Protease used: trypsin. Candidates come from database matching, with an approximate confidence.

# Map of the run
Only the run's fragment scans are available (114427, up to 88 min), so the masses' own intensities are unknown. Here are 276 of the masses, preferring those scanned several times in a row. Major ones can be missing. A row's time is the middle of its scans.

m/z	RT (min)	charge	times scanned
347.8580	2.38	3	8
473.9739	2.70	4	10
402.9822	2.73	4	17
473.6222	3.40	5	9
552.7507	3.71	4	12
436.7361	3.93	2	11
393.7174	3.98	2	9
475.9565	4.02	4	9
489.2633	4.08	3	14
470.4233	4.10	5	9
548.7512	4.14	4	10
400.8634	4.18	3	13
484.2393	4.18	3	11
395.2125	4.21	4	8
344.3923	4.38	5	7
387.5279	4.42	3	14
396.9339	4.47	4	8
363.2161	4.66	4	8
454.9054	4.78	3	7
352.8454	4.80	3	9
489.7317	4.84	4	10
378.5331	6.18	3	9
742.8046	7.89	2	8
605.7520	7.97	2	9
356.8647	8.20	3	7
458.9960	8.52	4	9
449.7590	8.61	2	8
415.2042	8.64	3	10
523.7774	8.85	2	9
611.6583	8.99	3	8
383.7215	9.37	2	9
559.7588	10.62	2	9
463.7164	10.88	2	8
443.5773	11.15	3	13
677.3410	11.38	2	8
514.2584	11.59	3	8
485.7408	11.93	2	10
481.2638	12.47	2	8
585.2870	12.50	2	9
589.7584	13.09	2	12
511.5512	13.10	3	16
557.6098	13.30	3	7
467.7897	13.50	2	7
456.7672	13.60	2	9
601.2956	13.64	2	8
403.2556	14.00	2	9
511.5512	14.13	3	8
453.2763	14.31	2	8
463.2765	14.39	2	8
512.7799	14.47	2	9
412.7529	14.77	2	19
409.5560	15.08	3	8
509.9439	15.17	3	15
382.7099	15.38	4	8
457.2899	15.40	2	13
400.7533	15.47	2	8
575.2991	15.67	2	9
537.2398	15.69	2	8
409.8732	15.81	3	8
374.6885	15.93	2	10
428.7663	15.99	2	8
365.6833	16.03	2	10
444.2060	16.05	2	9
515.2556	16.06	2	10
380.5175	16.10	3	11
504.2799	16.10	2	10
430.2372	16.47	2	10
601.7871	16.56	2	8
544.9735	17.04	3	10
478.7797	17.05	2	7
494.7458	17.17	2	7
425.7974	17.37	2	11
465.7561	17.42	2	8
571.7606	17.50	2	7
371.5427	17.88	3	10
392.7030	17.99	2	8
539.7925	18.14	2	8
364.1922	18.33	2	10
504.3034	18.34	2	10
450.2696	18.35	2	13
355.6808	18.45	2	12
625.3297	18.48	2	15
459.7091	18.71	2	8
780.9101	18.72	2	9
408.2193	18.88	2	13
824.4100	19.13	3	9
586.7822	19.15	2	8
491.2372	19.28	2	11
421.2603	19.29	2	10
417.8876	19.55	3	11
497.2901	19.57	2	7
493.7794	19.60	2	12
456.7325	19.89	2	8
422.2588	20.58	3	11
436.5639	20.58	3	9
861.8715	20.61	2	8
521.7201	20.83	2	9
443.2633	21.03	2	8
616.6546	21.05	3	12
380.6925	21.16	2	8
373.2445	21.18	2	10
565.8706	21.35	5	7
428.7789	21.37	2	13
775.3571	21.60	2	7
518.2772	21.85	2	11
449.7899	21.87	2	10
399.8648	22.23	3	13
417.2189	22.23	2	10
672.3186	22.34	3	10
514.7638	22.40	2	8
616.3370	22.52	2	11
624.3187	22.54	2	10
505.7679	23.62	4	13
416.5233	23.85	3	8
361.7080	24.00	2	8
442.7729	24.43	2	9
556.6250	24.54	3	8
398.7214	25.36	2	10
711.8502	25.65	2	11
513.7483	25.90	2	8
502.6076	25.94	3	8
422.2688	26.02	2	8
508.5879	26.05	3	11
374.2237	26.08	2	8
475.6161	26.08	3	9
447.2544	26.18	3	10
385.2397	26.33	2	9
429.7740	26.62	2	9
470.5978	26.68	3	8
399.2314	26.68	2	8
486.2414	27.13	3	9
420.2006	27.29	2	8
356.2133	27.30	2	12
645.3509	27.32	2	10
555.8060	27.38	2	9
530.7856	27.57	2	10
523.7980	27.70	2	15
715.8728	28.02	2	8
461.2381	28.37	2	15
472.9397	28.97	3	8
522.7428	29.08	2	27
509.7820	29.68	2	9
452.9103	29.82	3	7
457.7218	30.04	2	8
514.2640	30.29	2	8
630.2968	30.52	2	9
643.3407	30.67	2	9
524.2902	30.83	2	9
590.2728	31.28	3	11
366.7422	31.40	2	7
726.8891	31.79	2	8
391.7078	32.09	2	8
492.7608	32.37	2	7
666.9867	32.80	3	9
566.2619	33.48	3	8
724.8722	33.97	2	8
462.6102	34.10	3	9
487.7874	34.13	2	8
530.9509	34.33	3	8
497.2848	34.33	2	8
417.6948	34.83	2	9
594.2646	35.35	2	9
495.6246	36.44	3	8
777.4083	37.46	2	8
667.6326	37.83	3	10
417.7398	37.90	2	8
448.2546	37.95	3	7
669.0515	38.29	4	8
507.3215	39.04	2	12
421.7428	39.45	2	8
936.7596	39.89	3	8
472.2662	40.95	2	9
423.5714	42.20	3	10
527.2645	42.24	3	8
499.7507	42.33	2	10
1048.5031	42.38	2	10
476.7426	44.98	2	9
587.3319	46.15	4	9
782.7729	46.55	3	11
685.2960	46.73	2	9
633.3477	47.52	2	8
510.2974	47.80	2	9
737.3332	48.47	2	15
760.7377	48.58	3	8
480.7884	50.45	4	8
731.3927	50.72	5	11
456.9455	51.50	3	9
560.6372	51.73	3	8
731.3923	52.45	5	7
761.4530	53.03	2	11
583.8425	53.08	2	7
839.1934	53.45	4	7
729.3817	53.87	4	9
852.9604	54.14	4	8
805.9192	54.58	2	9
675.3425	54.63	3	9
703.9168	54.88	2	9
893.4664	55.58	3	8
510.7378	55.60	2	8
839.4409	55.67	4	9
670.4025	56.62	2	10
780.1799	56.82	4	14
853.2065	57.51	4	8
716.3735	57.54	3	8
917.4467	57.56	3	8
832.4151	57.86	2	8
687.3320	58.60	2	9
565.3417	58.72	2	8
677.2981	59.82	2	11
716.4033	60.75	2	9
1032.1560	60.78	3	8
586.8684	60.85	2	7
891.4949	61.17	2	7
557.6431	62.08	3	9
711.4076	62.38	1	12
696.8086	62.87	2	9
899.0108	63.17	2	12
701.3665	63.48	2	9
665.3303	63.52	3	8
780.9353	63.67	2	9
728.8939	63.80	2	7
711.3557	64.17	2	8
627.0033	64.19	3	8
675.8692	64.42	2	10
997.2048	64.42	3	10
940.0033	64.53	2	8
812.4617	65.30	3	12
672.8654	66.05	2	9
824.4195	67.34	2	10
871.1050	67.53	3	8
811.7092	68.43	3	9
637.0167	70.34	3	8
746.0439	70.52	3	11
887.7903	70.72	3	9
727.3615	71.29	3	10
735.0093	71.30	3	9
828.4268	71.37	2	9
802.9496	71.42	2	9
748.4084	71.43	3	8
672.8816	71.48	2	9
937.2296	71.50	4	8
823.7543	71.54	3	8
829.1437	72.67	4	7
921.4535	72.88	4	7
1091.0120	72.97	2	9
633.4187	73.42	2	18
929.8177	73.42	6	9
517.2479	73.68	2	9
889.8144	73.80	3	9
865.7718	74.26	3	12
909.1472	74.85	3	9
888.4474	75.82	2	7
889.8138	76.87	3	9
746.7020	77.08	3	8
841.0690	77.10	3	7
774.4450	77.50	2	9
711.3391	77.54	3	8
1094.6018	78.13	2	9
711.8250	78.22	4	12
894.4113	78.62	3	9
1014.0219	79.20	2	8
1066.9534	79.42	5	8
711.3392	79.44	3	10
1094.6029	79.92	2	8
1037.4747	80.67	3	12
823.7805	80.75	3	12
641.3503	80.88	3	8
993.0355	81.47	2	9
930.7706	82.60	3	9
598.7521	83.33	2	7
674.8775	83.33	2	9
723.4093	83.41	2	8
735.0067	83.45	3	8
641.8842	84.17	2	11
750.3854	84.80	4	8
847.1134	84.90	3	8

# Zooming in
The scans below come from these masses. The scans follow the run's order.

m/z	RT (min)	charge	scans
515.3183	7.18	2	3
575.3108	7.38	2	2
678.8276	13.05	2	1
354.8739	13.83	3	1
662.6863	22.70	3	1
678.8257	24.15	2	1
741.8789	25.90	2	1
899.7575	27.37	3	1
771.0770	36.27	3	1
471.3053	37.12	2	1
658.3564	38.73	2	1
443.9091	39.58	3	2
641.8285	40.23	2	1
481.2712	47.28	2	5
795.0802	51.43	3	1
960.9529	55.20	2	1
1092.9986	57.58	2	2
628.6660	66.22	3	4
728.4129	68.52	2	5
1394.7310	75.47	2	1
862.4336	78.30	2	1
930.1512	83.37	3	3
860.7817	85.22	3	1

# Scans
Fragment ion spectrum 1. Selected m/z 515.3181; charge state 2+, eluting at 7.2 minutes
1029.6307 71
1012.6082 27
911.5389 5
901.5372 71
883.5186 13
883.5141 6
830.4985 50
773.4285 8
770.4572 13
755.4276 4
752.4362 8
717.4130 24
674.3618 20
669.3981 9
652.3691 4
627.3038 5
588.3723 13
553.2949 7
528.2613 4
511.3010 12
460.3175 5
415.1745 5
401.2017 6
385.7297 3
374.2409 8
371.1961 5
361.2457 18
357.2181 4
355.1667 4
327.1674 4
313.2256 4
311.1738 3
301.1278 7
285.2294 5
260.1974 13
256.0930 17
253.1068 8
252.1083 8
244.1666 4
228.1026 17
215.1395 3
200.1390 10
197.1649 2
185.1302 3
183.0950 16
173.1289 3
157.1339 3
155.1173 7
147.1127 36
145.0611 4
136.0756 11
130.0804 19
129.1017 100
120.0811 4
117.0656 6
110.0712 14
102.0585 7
Proposed sequence: KALEQVTLK
Match probability: 0.99
Not ruled out: none found
Explained peaks: 129.1017 is y1-H2O; 147.1127 is y1; 200.1390 is b2; 260.1974 is y2; 285.2294 is a3; 313.2256 is b3; 361.2457 is y3; 371.1961 is int. LEQ; 385.7297 is b7^2; 460.3175 is y4; 553.2949 is b5-NH3; 588.3723 is y5; 652.3691 is b6-NH3; 669.3981 is b6; 717.4130 is y6; 752.4362 is b7-H2O; 830.4985 is y7; 883.5186 is b8; 901.5372 is y8; 1029.6307 is precursor

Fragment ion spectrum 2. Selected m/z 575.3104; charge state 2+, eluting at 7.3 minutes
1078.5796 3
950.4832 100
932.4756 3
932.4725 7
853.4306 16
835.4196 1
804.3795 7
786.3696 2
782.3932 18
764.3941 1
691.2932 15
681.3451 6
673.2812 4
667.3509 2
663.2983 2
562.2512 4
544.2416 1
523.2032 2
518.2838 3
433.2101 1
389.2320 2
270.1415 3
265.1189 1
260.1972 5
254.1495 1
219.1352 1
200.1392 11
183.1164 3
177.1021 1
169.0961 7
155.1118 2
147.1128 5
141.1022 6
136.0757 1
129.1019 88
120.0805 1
Proposed sequence: AKPATYEEIK
Match probability: 0.99
Not ruled out: none found
Explained peaks: 129.1019 is y1-H2O; 136.0757 is imm Y; 141.1022 is int. PA-CO; 147.1128 is y1; 169.0961 is int. PA; 200.1392 is b2; 260.1972 is y2; 265.1189 is int. TY; 433.2101 is int. PATY; 518.2838 is y4; 523.2032 is int. TYEE; 562.2512 is int. PATYE; 681.3451 is y5; 691.2932 is int. PATYEE; 782.3932 is y6; 835.4196 is y7-H2O; 853.4306 is y7; 932.4725 is y8-H2O; 950.4832 is y8; 1078.5796 is y9

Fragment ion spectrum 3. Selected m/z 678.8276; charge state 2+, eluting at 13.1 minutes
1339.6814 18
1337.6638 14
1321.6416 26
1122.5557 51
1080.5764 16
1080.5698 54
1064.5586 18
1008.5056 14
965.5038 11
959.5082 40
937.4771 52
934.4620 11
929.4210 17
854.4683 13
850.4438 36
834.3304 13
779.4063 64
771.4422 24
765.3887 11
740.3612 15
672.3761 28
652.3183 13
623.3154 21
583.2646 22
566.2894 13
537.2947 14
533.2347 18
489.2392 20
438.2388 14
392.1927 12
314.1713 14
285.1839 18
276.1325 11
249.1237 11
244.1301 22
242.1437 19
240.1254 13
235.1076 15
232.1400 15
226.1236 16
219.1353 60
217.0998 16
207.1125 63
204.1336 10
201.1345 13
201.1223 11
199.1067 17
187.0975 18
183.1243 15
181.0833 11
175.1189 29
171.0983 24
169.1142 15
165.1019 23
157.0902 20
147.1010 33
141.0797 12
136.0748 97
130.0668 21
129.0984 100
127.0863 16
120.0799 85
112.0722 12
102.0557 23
Proposed sequence: AYGGASAVGGGAFSGK
Match probability: 0.99
Not ruled out: none found
Explained peaks: 120.0799 is imm F; 136.0748 is imm Y; 204.1336 is y2; 207.1125 is a2; 217.0998 is b2-H2O; 235.1076 is b2; 276.1325 is int. GAF; 438.2388 is y4; 566.2894 is y6; 623.3154 is y7; 779.4063 is y9; 850.4438 is y10; 937.4771 is y11; 1008.5056 is y12; 1122.5557 is y14

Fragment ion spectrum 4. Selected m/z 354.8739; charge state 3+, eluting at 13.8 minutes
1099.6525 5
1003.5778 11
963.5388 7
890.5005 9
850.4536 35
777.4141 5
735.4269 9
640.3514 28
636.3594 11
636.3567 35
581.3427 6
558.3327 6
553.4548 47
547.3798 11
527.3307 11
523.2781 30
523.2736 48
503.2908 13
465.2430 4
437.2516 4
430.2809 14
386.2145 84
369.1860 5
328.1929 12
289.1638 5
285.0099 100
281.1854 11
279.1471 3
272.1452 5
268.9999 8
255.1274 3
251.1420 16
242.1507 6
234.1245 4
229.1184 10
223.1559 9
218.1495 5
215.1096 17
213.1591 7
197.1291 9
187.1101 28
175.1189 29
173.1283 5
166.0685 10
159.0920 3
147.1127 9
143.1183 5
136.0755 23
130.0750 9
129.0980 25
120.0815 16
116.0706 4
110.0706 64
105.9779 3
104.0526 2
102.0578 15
Proposed sequence: VIDVLHPNR
Match probability: 0.99
Not ruled out: none found
Explained peaks: 110.0706 is imm H; 175.1189 is y1; 213.1591 is b2; 289.1638 is y2; 369.1860 is y3-NH3; 386.2145 is y3; 465.2430 is int. DVLH; 523.2736 is y4; 636.3567 is y5; 735.4269 is y6; 850.4536 is y7; 963.5388 is y8

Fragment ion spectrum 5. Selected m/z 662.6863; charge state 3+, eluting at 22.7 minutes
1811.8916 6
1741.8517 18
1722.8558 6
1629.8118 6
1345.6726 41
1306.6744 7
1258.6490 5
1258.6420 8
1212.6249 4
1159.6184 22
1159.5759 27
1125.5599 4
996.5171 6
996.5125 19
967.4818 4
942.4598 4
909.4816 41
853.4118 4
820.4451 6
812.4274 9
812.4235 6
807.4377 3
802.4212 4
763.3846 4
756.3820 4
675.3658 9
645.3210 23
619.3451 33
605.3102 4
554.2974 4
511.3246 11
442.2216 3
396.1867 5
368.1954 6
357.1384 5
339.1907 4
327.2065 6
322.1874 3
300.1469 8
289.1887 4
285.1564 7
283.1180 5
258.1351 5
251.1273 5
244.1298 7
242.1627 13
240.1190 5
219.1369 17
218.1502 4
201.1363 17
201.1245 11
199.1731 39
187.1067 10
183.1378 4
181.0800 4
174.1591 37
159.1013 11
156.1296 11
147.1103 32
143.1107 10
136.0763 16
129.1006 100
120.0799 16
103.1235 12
Proposed sequence: LIQN[Deamidated]GISVYSPHTAVDAAK with an M+1 precursor
Match probability: 0.80
Not ruled out: LIQNGISVYSPHTAVDAAK with an M+2 precursor - 0.10
Deamidation and a 13C precursor both add about 1 Da.
Explained peaks for the leading candidate: 136.0763 is imm Y; 147.1103 is y1; 201.1245 is y2-NH3; 218.1502 is y2; 289.1887 is y3; 675.3658 is y7; 812.4274 is y8; 909.4816 is y9; 996.5125 is y10; 1159.5759 is y11; 1258.6420 is y12; 1345.6726 is y13; 1741.8517 is y17-NH3

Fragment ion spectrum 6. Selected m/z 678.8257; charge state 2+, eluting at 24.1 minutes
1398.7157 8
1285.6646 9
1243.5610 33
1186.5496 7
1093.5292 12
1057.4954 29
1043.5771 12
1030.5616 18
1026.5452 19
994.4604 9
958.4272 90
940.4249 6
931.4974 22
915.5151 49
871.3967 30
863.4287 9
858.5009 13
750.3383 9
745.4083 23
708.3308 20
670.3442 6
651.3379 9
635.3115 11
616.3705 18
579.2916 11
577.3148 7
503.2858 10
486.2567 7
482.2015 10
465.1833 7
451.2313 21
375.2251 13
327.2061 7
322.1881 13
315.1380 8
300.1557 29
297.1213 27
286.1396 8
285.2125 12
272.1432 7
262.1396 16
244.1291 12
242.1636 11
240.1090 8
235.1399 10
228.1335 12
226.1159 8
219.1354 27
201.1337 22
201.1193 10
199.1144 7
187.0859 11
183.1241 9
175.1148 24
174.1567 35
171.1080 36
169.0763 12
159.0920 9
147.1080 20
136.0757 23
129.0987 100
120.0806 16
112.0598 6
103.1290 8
Proposed sequence: IGEVSYEEFQR
Match probability: 0.99
Not ruled out: none found
Explained peaks: 120.0806 is imm F; 136.0757 is imm Y; 286.1396 is int. GEV; 300.1557 is b3; 486.2567 is b5; 579.2916 is y4; 708.3308 is y5; 871.3967 is y6; 940.4249 is y7-H2O; 958.4272 is y7; 1057.4954 is y8; 1186.5496 is y9; 1243.5610 is y10
Probable second peptide in the scan: EGQQGLELQIDK (2+, m/z 679.35): 262.1396 is y2; 375.2251 is y3; 503.2858 is y4; 616.3705 is y5; 745.4083 is y6; 915.5151 is y8; 1043.5771 is y9

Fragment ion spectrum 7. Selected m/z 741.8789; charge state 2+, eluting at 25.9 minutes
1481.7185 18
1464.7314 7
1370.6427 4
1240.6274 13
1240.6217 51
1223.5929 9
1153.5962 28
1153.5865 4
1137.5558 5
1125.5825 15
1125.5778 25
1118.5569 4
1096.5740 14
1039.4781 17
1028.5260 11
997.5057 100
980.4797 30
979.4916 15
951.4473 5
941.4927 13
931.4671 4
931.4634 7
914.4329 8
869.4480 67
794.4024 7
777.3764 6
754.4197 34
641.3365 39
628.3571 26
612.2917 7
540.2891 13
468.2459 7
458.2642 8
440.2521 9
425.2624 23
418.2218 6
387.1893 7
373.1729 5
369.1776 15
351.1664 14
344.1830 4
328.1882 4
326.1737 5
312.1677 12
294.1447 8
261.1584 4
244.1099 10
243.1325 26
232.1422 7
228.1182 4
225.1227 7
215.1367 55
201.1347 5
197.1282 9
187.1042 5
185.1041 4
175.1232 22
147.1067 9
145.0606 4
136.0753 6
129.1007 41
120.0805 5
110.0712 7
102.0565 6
Proposed sequence: ELSGVQDITDLHR
Match probability: 0.99
Not ruled out: none found
Explained peaks: 102.0565 is a1; 110.0712 is imm H; 145.0606 is int. SG; 215.1367 is a2; 225.1227 is b2-H2O; 243.1325 is b2; 369.1776 is b4-H2O; 387.1893 is b4; 425.2624 is y3; 468.2459 is b5-H2O; 540.2891 is y4; 641.3365 is y5; 754.4197 is y6; 869.4480 is y7; 979.4916 is y8-H2O; 980.4797 is y8-NH3; 997.5057 is y8; 1096.5740 is y9; 1153.5962 is y10; 1223.5929 is y11-NH3; 1240.6274 is y11

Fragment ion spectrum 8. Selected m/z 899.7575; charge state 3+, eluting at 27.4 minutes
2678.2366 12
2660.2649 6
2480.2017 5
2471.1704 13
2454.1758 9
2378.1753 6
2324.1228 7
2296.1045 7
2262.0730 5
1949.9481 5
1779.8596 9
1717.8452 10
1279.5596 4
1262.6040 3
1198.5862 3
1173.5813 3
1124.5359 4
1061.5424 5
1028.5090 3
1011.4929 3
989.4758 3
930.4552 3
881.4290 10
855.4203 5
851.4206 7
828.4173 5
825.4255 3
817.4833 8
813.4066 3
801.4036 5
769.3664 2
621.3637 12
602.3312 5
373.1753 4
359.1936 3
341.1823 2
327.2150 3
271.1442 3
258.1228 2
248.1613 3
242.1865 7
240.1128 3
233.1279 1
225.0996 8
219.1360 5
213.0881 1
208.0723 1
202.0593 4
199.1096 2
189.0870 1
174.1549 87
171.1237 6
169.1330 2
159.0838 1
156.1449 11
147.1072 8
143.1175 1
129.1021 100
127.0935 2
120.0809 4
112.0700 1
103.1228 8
Proposed sequence: VKTEEDVEM[Oxidation]SDVQQ[Deamidated]EDPVPYITK with an M+1 precursor
Match probability: 0.35
Not ruled out: VKTEEDVEM[Oxidation]SDVQQEDPVPYITK with an M+2 precursor - 0.30; VKTEEDVEM[Oxidation]SDVQ[Deamidated]QEDPVPYITK with an M+1 precursor - 0.20
Deamidation and a 13C precursor both add about 1 Da.
Explained peaks for the leading candidate: 129.1021 is y1-H2O; 248.1613 is y2; 621.3637 is y5; 801.4036 is b7; 817.4833 is y7; 930.4552 is b8; 1061.5424 is y9; 1173.5813 is y10-NH3; 1279.5596 is b11

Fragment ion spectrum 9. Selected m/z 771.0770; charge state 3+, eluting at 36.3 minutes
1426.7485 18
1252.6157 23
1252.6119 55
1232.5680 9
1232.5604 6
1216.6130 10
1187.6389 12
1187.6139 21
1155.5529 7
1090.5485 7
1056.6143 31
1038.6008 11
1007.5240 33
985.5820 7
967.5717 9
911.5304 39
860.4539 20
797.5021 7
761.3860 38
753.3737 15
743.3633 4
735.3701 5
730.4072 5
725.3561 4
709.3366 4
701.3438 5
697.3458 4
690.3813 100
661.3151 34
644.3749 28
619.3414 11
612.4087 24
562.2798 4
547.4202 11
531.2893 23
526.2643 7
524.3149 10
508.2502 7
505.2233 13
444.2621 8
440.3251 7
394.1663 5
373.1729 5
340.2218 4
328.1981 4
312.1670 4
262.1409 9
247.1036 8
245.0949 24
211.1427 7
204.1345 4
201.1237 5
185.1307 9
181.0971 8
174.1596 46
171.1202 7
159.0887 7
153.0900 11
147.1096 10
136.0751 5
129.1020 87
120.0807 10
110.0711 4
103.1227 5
Proposed sequence: unknown

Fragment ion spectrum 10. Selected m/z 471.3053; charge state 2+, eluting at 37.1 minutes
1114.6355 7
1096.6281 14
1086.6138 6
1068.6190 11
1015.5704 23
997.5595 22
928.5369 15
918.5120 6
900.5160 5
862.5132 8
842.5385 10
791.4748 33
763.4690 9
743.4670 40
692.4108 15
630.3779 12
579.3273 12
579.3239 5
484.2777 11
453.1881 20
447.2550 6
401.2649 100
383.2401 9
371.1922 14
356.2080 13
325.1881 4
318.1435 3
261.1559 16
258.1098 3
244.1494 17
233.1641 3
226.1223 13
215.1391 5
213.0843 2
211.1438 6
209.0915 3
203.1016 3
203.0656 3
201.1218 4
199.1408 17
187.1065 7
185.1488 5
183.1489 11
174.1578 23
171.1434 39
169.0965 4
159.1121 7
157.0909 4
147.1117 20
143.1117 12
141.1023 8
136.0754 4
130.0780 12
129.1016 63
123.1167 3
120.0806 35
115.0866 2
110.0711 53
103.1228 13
Proposed sequence: VVIQELIK
Match probability: 0.30
Not ruled out: VVLQEILK - 0.30
The I/L forms fit the peaks equally well.
Explained peaks for the leading candidate: 129.1016 is y1-H2O; 147.1117 is y1; 199.1408 is b2; 630.3779 is y5; 743.4670 is y6; 842.5385 is y7

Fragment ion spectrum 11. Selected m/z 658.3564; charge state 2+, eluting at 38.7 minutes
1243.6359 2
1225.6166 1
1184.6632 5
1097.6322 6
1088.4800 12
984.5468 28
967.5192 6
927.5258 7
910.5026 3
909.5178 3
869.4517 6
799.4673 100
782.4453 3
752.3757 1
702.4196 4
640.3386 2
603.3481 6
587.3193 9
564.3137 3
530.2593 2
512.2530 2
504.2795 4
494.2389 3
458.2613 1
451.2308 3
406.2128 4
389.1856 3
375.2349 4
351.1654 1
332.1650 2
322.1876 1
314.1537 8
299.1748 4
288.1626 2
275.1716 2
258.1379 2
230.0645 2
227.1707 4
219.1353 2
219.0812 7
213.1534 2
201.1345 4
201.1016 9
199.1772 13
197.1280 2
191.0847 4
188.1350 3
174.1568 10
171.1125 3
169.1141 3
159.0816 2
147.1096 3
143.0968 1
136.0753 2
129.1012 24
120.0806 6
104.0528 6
Proposed sequence: MSLGQPVVESLR
Match probability: 0.99
Not ruled out: none found
Explained peaks: 104.0528 is imm M; 171.1125 is int. LG; 191.0847 is a2; 197.1280 is int. PV; 219.0812 is b2; 314.1537 is b3-H2O; 332.1650 is b3; 375.2349 is y3; 389.1856 is b4; 504.2795 is y4; 603.3481 is y5; 702.4196 is y6; 782.4453 is y7-NH3; 799.4673 is y7; 909.5178 is y8-H2O; 910.5026 is y8-NH3; 927.5258 is y8; 967.5192 is y9-NH3; 984.5468 is y9; 1097.6322 is y10; 1184.6632 is y11

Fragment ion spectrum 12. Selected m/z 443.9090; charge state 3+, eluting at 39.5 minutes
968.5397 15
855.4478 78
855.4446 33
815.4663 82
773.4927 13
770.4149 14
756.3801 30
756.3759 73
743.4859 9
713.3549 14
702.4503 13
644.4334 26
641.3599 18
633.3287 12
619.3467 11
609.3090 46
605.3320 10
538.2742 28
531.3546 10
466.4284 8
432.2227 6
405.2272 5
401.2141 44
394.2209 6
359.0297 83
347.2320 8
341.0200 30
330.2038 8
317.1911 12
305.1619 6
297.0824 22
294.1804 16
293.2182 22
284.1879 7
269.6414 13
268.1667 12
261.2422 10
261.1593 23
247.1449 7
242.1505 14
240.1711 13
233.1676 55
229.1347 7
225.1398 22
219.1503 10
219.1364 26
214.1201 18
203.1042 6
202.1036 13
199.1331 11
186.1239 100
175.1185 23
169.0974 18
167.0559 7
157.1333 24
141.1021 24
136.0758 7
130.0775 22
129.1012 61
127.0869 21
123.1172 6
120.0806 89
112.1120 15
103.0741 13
Proposed sequence: NVFIVFAHPER with an M+1 precursor
Match probability: 0.99
Not ruled out: none found
Explained peaks: 120.0806 is imm F; 175.1185 is y1; 186.1239 is a2; 214.1201 is b2; 269.6414 is y4^2; 305.1619 is y5^2; 401.2141 is y3; 538.2742 is y4; 609.3090 is y5; 756.3801 is y6; 855.4478 is y7; 968.5397 is y8

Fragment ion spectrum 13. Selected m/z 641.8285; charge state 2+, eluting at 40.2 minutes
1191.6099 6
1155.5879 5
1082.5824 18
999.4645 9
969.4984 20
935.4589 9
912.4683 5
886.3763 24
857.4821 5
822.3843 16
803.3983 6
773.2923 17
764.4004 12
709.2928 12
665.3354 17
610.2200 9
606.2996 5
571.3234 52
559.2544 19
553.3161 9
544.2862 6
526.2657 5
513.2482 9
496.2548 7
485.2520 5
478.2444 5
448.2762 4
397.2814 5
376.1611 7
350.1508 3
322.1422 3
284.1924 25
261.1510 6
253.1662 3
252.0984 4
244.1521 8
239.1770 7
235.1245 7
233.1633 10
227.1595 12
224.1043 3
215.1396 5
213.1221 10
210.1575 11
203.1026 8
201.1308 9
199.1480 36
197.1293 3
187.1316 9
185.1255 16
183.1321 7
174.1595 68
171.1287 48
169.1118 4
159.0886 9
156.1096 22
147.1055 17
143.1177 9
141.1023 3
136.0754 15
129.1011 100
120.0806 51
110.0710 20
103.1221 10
Proposed sequence: VAIIIYSM[Oxidation]YGH
Match probability: 0.85
Not ruled out: none found
Explained peaks: 110.0710 is imm H; 136.0754 is imm Y; 143.1177 is a2; 376.1611 is y3; 397.2814 is b4; 709.2928 is y6-CH4SO; 773.2923 is y6; 886.3763 is y7; 935.4589 is y8-CH4SO; 999.4645 is y8

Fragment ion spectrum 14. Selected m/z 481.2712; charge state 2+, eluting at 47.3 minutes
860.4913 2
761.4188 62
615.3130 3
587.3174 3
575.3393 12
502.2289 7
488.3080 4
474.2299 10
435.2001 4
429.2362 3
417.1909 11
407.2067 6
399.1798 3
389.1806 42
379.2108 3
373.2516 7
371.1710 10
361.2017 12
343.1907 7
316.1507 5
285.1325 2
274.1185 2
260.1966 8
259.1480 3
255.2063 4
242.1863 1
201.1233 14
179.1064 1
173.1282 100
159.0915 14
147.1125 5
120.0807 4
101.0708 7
Proposed sequence: TVWSDILK
Match probability: 0.99
Not ruled out: none found
Explained peaks: 147.1125 is y1; 159.0915 is imm W; 173.1282 is a2; 201.1233 is b2; 242.1863 is y2-H2O; 260.1966 is y2; 274.1185 is int. WS; 316.1507 is int. SDI; 429.2362 is int. SDIL; 474.2299 is b4; 488.3080 is y4; 502.2289 is int. WSDI; 575.3393 is y5; 761.4188 is y6; 860.4913 is y7

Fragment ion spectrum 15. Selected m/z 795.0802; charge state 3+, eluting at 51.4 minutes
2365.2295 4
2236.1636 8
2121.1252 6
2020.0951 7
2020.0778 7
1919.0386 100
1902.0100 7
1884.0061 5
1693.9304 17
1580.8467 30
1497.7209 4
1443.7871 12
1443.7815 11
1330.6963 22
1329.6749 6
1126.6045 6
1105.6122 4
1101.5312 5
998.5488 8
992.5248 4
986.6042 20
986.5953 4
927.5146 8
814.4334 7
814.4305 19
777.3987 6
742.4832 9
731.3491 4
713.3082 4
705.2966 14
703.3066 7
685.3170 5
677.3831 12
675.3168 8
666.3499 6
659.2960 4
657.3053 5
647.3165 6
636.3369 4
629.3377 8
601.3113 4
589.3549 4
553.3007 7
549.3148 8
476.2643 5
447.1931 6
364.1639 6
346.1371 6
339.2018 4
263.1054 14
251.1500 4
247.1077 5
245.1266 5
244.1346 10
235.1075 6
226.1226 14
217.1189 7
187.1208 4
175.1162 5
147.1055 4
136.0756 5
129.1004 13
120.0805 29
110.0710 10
Proposed sequence: FDTTPQLHLGFQALHQFQVR
Match probability: 0.99
Not ruled out: none found
Explained peaks: 110.0710 is imm H; 120.0805 is imm F; 175.1162 is y1; 235.1075 is a2; 251.1500 is int. LH; 263.1054 is b2; 339.2018 is int. PQL; 346.1371 is b3-H2O; 447.1931 is b4-H2O; 476.2643 is int. PQLH; 549.3148 is y4; 677.3831 is y5; 814.4305 is y6; 927.5146 is y7; 998.5488 is y8; 1126.6045 is y9; 1330.6963 is y11; 1443.7871 is y12; 1580.8467 is y13; 1693.9304 is y14; 1902.0100 is y16-NH3; 1919.0386 is y16; 2020.0951 is y17; 2121.1252 is y18; 2236.1636 is y19

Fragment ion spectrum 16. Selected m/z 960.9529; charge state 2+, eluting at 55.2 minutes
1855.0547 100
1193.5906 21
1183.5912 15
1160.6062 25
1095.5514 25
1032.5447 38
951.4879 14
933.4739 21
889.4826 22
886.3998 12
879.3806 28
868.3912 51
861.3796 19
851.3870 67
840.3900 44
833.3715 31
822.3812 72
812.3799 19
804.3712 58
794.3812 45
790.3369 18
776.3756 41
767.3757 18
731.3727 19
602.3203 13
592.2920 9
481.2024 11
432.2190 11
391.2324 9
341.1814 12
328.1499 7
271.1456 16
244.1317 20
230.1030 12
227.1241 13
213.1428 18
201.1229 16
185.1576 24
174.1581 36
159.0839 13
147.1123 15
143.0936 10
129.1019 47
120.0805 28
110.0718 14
Proposed sequence: unassigned

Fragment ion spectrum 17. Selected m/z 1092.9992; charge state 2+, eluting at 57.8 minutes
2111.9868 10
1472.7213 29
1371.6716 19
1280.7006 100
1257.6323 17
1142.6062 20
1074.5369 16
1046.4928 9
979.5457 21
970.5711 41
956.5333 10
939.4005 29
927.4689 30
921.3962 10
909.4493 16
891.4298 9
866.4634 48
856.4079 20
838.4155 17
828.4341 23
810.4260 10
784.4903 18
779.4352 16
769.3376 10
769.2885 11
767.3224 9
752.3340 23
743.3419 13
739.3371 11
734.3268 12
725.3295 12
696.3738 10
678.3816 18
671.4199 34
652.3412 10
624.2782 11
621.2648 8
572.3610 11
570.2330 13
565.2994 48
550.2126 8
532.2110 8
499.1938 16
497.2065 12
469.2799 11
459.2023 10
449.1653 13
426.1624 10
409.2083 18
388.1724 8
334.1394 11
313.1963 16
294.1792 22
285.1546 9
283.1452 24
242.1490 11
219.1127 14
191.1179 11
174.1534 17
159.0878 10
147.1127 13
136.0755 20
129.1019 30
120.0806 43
Proposed sequence: FADDTYTNDYISTIGVDFK
Match probability: 0.99
Not ruled out: none found
Explained peaks: 120.0806 is imm F; 129.1019 is y1-H2O; 136.0755 is imm Y; 147.1127 is y1; 191.1179 is a2; 219.1127 is b2; 294.1792 is y2; 334.1394 is b3; 409.2083 is y3; 449.1653 is b4; 532.2110 is b5-H2O; 550.2126 is b5; 565.2994 is y5; 678.3816 is y6; 779.4352 is y7; 866.4634 is y8; 979.5457 is y9; 1142.6062 is y10; 1257.6323 is y11; 1371.6716 is y12; 1472.7213 is y13

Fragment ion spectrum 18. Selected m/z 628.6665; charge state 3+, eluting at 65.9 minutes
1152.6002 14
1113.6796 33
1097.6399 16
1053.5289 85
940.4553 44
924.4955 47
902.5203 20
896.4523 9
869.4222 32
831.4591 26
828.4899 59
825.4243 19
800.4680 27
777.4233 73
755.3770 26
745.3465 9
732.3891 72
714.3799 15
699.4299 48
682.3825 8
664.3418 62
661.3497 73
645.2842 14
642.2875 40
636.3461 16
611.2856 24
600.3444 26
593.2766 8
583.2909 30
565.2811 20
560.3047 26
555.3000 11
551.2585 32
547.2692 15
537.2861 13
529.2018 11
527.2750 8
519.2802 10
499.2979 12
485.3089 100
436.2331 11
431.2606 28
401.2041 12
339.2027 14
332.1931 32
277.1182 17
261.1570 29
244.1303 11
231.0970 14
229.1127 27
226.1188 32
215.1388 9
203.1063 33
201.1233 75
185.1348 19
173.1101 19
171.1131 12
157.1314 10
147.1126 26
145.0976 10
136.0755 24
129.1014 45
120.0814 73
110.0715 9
Proposed sequence: DIANHLLFEVATEVANK
Match probability: 0.99
Not ruled out: none found
Explained peaks: 110.0715 is imm H; 120.0814 is imm F; 129.1014 is y1-H2O; 147.1126 is y1; 171.1131 is int. VA; 201.1233 is a2; 231.0970 is int. TE; 244.1303 is y2-NH3; 261.1570 is y2; 277.1182 is int. FE; 332.1931 is y3; 401.2041 is int. EVAT; 431.2606 is y4; 436.2331 is int. IANH; 527.2750 is b9^2; 551.2585 is b5; 560.3047 is y5; 636.3461 is a6; 661.3497 is y6; 664.3418 is b6; 714.3799 is y7-H2O; 732.3891 is y7; 777.4233 is b7; 831.4591 is y8; 924.4955 is b8; 1053.5289 is b9; 1152.6002 is b10

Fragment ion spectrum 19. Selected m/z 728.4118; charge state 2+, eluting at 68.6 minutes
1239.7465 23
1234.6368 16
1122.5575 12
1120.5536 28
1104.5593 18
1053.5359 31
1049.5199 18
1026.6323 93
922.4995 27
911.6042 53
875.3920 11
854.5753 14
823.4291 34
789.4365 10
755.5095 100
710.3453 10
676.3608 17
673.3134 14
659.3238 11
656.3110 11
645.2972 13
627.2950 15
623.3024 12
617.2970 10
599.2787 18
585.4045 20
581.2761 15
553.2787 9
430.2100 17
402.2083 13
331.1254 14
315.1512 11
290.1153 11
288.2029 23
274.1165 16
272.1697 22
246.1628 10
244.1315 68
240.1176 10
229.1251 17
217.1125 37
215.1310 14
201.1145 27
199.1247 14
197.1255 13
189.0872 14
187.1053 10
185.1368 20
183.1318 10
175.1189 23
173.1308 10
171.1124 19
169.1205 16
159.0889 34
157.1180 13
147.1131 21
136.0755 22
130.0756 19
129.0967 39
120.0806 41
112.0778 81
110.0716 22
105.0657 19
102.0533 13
Proposed sequence: SEGGVDGVGILAILR
Match probability: 0.99
Not ruled out: none found
Explained peaks: 175.1189 is y1; 189.0872 is a2; 288.2029 is y2; 331.1254 is b4; 585.4045 is y5; 755.5095 is y7; 854.5753 is y8; 911.6042 is y9; 1026.6323 is y10; 1239.7465 is y13

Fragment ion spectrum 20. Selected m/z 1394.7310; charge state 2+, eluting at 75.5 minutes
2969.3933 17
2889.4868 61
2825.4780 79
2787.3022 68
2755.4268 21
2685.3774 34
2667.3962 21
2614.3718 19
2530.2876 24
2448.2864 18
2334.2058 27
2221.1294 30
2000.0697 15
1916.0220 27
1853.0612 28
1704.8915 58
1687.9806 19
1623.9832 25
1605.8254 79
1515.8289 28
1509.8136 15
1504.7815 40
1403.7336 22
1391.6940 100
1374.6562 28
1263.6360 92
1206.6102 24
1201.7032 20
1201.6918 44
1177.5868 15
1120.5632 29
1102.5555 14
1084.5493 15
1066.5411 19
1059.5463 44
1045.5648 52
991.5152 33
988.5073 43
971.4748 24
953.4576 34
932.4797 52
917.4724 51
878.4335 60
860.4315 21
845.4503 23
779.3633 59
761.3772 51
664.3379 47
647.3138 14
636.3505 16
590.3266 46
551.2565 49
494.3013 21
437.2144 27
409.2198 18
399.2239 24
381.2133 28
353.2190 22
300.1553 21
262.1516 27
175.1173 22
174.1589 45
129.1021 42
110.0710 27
Proposed sequence: ELGVLADGDTIVTIQGFAAGVGNSNTLR
Match probability: 0.99
Not ruled out: none found
Explained peaks: 175.1173 is y1; 300.1553 is b3; 381.2133 is b4-H2O; 399.2239 is b4; 494.3013 is b5-H2O; 590.3266 is y5; 761.3772 is y7; 917.4724 is y9; 953.4576 is b10-H2O; 971.4748 is b10; 988.5073 is y10; 1059.5463 is y11; 1066.5411 is b11-H2O; 1084.5493 is b11; 1206.6102 is y12; 1263.6360 is y13; 1374.6562 is y14-NH3; 1391.6940 is y14; 1504.7815 is y15; 1605.8254 is y16; 1704.8915 is y17; 2614.3718 is b27

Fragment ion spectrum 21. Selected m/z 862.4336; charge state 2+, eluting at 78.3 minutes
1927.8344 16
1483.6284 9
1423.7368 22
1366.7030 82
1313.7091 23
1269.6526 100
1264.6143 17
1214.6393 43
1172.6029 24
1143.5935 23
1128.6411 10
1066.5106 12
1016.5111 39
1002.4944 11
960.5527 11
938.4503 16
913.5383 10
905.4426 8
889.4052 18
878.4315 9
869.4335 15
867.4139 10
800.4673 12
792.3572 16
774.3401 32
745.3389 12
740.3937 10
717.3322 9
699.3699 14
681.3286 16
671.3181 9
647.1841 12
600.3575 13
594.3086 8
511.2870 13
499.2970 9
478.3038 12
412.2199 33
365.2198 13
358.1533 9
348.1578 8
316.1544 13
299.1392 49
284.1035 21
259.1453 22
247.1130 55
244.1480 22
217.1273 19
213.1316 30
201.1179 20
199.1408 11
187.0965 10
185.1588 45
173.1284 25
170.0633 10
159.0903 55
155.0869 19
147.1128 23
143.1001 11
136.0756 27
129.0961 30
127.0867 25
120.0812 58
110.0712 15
Proposed sequence: WNGPPGVFEFDIFAK
Match probability: 0.90
Not ruled out: none found
Explained peaks: 120.0812 is imm F; 147.1128 is y1; 159.0903 is imm W; 284.1035 is b2-NH3; 358.1533 is b3; 365.2198 is y3; 478.3038 is y4; 740.3937 is y6; 869.4335 is y7; 1016.5111 is y8; 1172.6029 is y10; 1269.6526 is y11; 1366.7030 is y12; 1423.7368 is y13

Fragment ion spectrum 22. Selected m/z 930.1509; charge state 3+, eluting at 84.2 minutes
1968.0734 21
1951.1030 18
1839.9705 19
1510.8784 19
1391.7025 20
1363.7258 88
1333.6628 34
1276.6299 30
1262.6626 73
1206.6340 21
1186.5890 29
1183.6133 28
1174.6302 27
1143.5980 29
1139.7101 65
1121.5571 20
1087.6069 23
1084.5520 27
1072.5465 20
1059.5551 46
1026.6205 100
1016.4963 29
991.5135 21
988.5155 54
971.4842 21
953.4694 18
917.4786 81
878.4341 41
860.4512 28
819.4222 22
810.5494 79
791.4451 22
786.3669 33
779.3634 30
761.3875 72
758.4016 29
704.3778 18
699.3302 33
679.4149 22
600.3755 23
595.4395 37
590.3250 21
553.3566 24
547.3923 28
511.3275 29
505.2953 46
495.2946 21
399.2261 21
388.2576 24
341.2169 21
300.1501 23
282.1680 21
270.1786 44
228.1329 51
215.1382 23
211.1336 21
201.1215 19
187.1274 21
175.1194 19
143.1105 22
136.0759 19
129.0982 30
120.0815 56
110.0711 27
The same neutral mass as scan 20, in a different charge state, but 9 min later. The peaks in common include scan 20's y1, y5, y7, y9, y10, y11, y12 and y14.
Proposed sequence: ELGVLADGDTIVTIQGFAAGVGNSNTLR
Match probability: 0.99
Not ruled out: none found
Explained peaks: 120.0815 is imm F; 175.1194 is y1; 215.1382 is a2; 228.1329 is int. AGV; 300.1501 is b3; 341.2169 is int. GVLA; 399.2261 is b4; 590.3250 is y5; 704.3778 is y6; 761.3875 is y7; 860.4512 is y8; 917.4786 is y9; 953.4694 is b10-H2O; 971.4842 is b10; 988.5155 is y10; 1059.5551 is y11; 1084.5520 is b11; 1183.6133 is b12; 1206.6340 is y12; 1391.7025 is y14

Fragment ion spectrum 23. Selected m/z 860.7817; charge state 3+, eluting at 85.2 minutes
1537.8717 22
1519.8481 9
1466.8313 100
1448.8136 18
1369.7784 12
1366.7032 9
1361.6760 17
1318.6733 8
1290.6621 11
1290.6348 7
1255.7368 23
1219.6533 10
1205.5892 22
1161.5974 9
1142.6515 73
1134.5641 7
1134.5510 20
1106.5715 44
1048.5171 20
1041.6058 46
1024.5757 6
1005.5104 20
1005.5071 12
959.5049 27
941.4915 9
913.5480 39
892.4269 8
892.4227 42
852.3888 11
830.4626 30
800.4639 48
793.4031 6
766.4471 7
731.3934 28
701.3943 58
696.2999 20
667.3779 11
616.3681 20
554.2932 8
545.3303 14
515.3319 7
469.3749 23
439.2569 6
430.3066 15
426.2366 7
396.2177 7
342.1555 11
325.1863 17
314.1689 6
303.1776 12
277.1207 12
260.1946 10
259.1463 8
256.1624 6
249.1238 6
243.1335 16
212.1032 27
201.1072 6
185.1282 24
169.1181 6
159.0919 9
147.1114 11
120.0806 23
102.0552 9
Proposed sequence: GVPPM[Oxidation]PAGEPVLEAIFEVDAN[Deamidated]GILK
Match probability: 0.60
Not ruled out: GVPP[Oxidation]MPAGEPVLEAIFEVDAN[Deamidated]GILK - 0.15; GVPPMP[Oxidation]AGEPVLEAIFEVDAN[Deamidated]GILK - 0.15; GVP[Oxidation]PMPAGEPVLEAIFEVDAN[Deamidated]GILK - 0.15
Positional isomers that this scan does not fully resolve.
Explained peaks for the leading candidate: 102.0552 is imm E; 120.0806 is imm F; 147.1114 is y1; 260.1946 is y2; 314.1689 is int. LEA; 430.3066 is y4; 439.2569 is int. EPVL; 545.3303 is y5; 616.3681 is y6; 731.3934 is y7; 830.4626 is y8; 852.3888 is b9; 941.4915 is y9-H2O; 959.5049 is y9; 1048.5171 is b11; 1106.5715 is y10; 1161.5974 is b12; 1219.6533 is y11; 1290.6348 is b13; 1290.6621 is precursor^2; 1361.6760 is b14

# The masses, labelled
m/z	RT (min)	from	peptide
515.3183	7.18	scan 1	KALEQVTLK
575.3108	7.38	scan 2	AKPATYEEIK
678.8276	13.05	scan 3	AYGGASAVGGGAFSGK
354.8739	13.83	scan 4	VIDVLHPNR
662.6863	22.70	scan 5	LIQN[Deamidated]GISVYSPHTAVDAAK with an M+1 precursor (uncertain)
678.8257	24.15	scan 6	IGEVSYEEFQR
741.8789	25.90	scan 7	ELSGVQDITDLHR
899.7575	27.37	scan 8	VKTEEDVEM[Oxidation]SDVQQ[Deamidated]EDPVPYITK with an M+1 precursor (uncertain)
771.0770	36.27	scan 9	unlabelled
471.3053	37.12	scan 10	VVIQELIK (only a guess)
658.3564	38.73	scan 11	MSLGQPVVESLR
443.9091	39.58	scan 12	NVFIVFAHPER with an M+1 precursor
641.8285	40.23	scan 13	VAIIIYSM[Oxidation]YGH
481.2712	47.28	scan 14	TVWSDILK
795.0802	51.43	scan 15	FDTTPQLHLGFQALHQFQVR
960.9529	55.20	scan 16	unlabelled
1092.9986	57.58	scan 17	FADDTYTNDYISTIGVDFK
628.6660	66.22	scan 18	DIANHLLFEVATEVANK
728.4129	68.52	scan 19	SEGGVDGVGILAILR
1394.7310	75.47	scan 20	ELGVLADGDTIVTIQGFAAGVGNSNTLR
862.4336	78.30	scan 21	WNGPPGVFEFDIFAK
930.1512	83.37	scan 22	ELGVLADGDTIVTIQGFAAGVGNSNTLR
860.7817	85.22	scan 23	GVPPM[Oxidation]PAGEPVLEAIFEVDAN[Deamidated]GILK (site uncertain)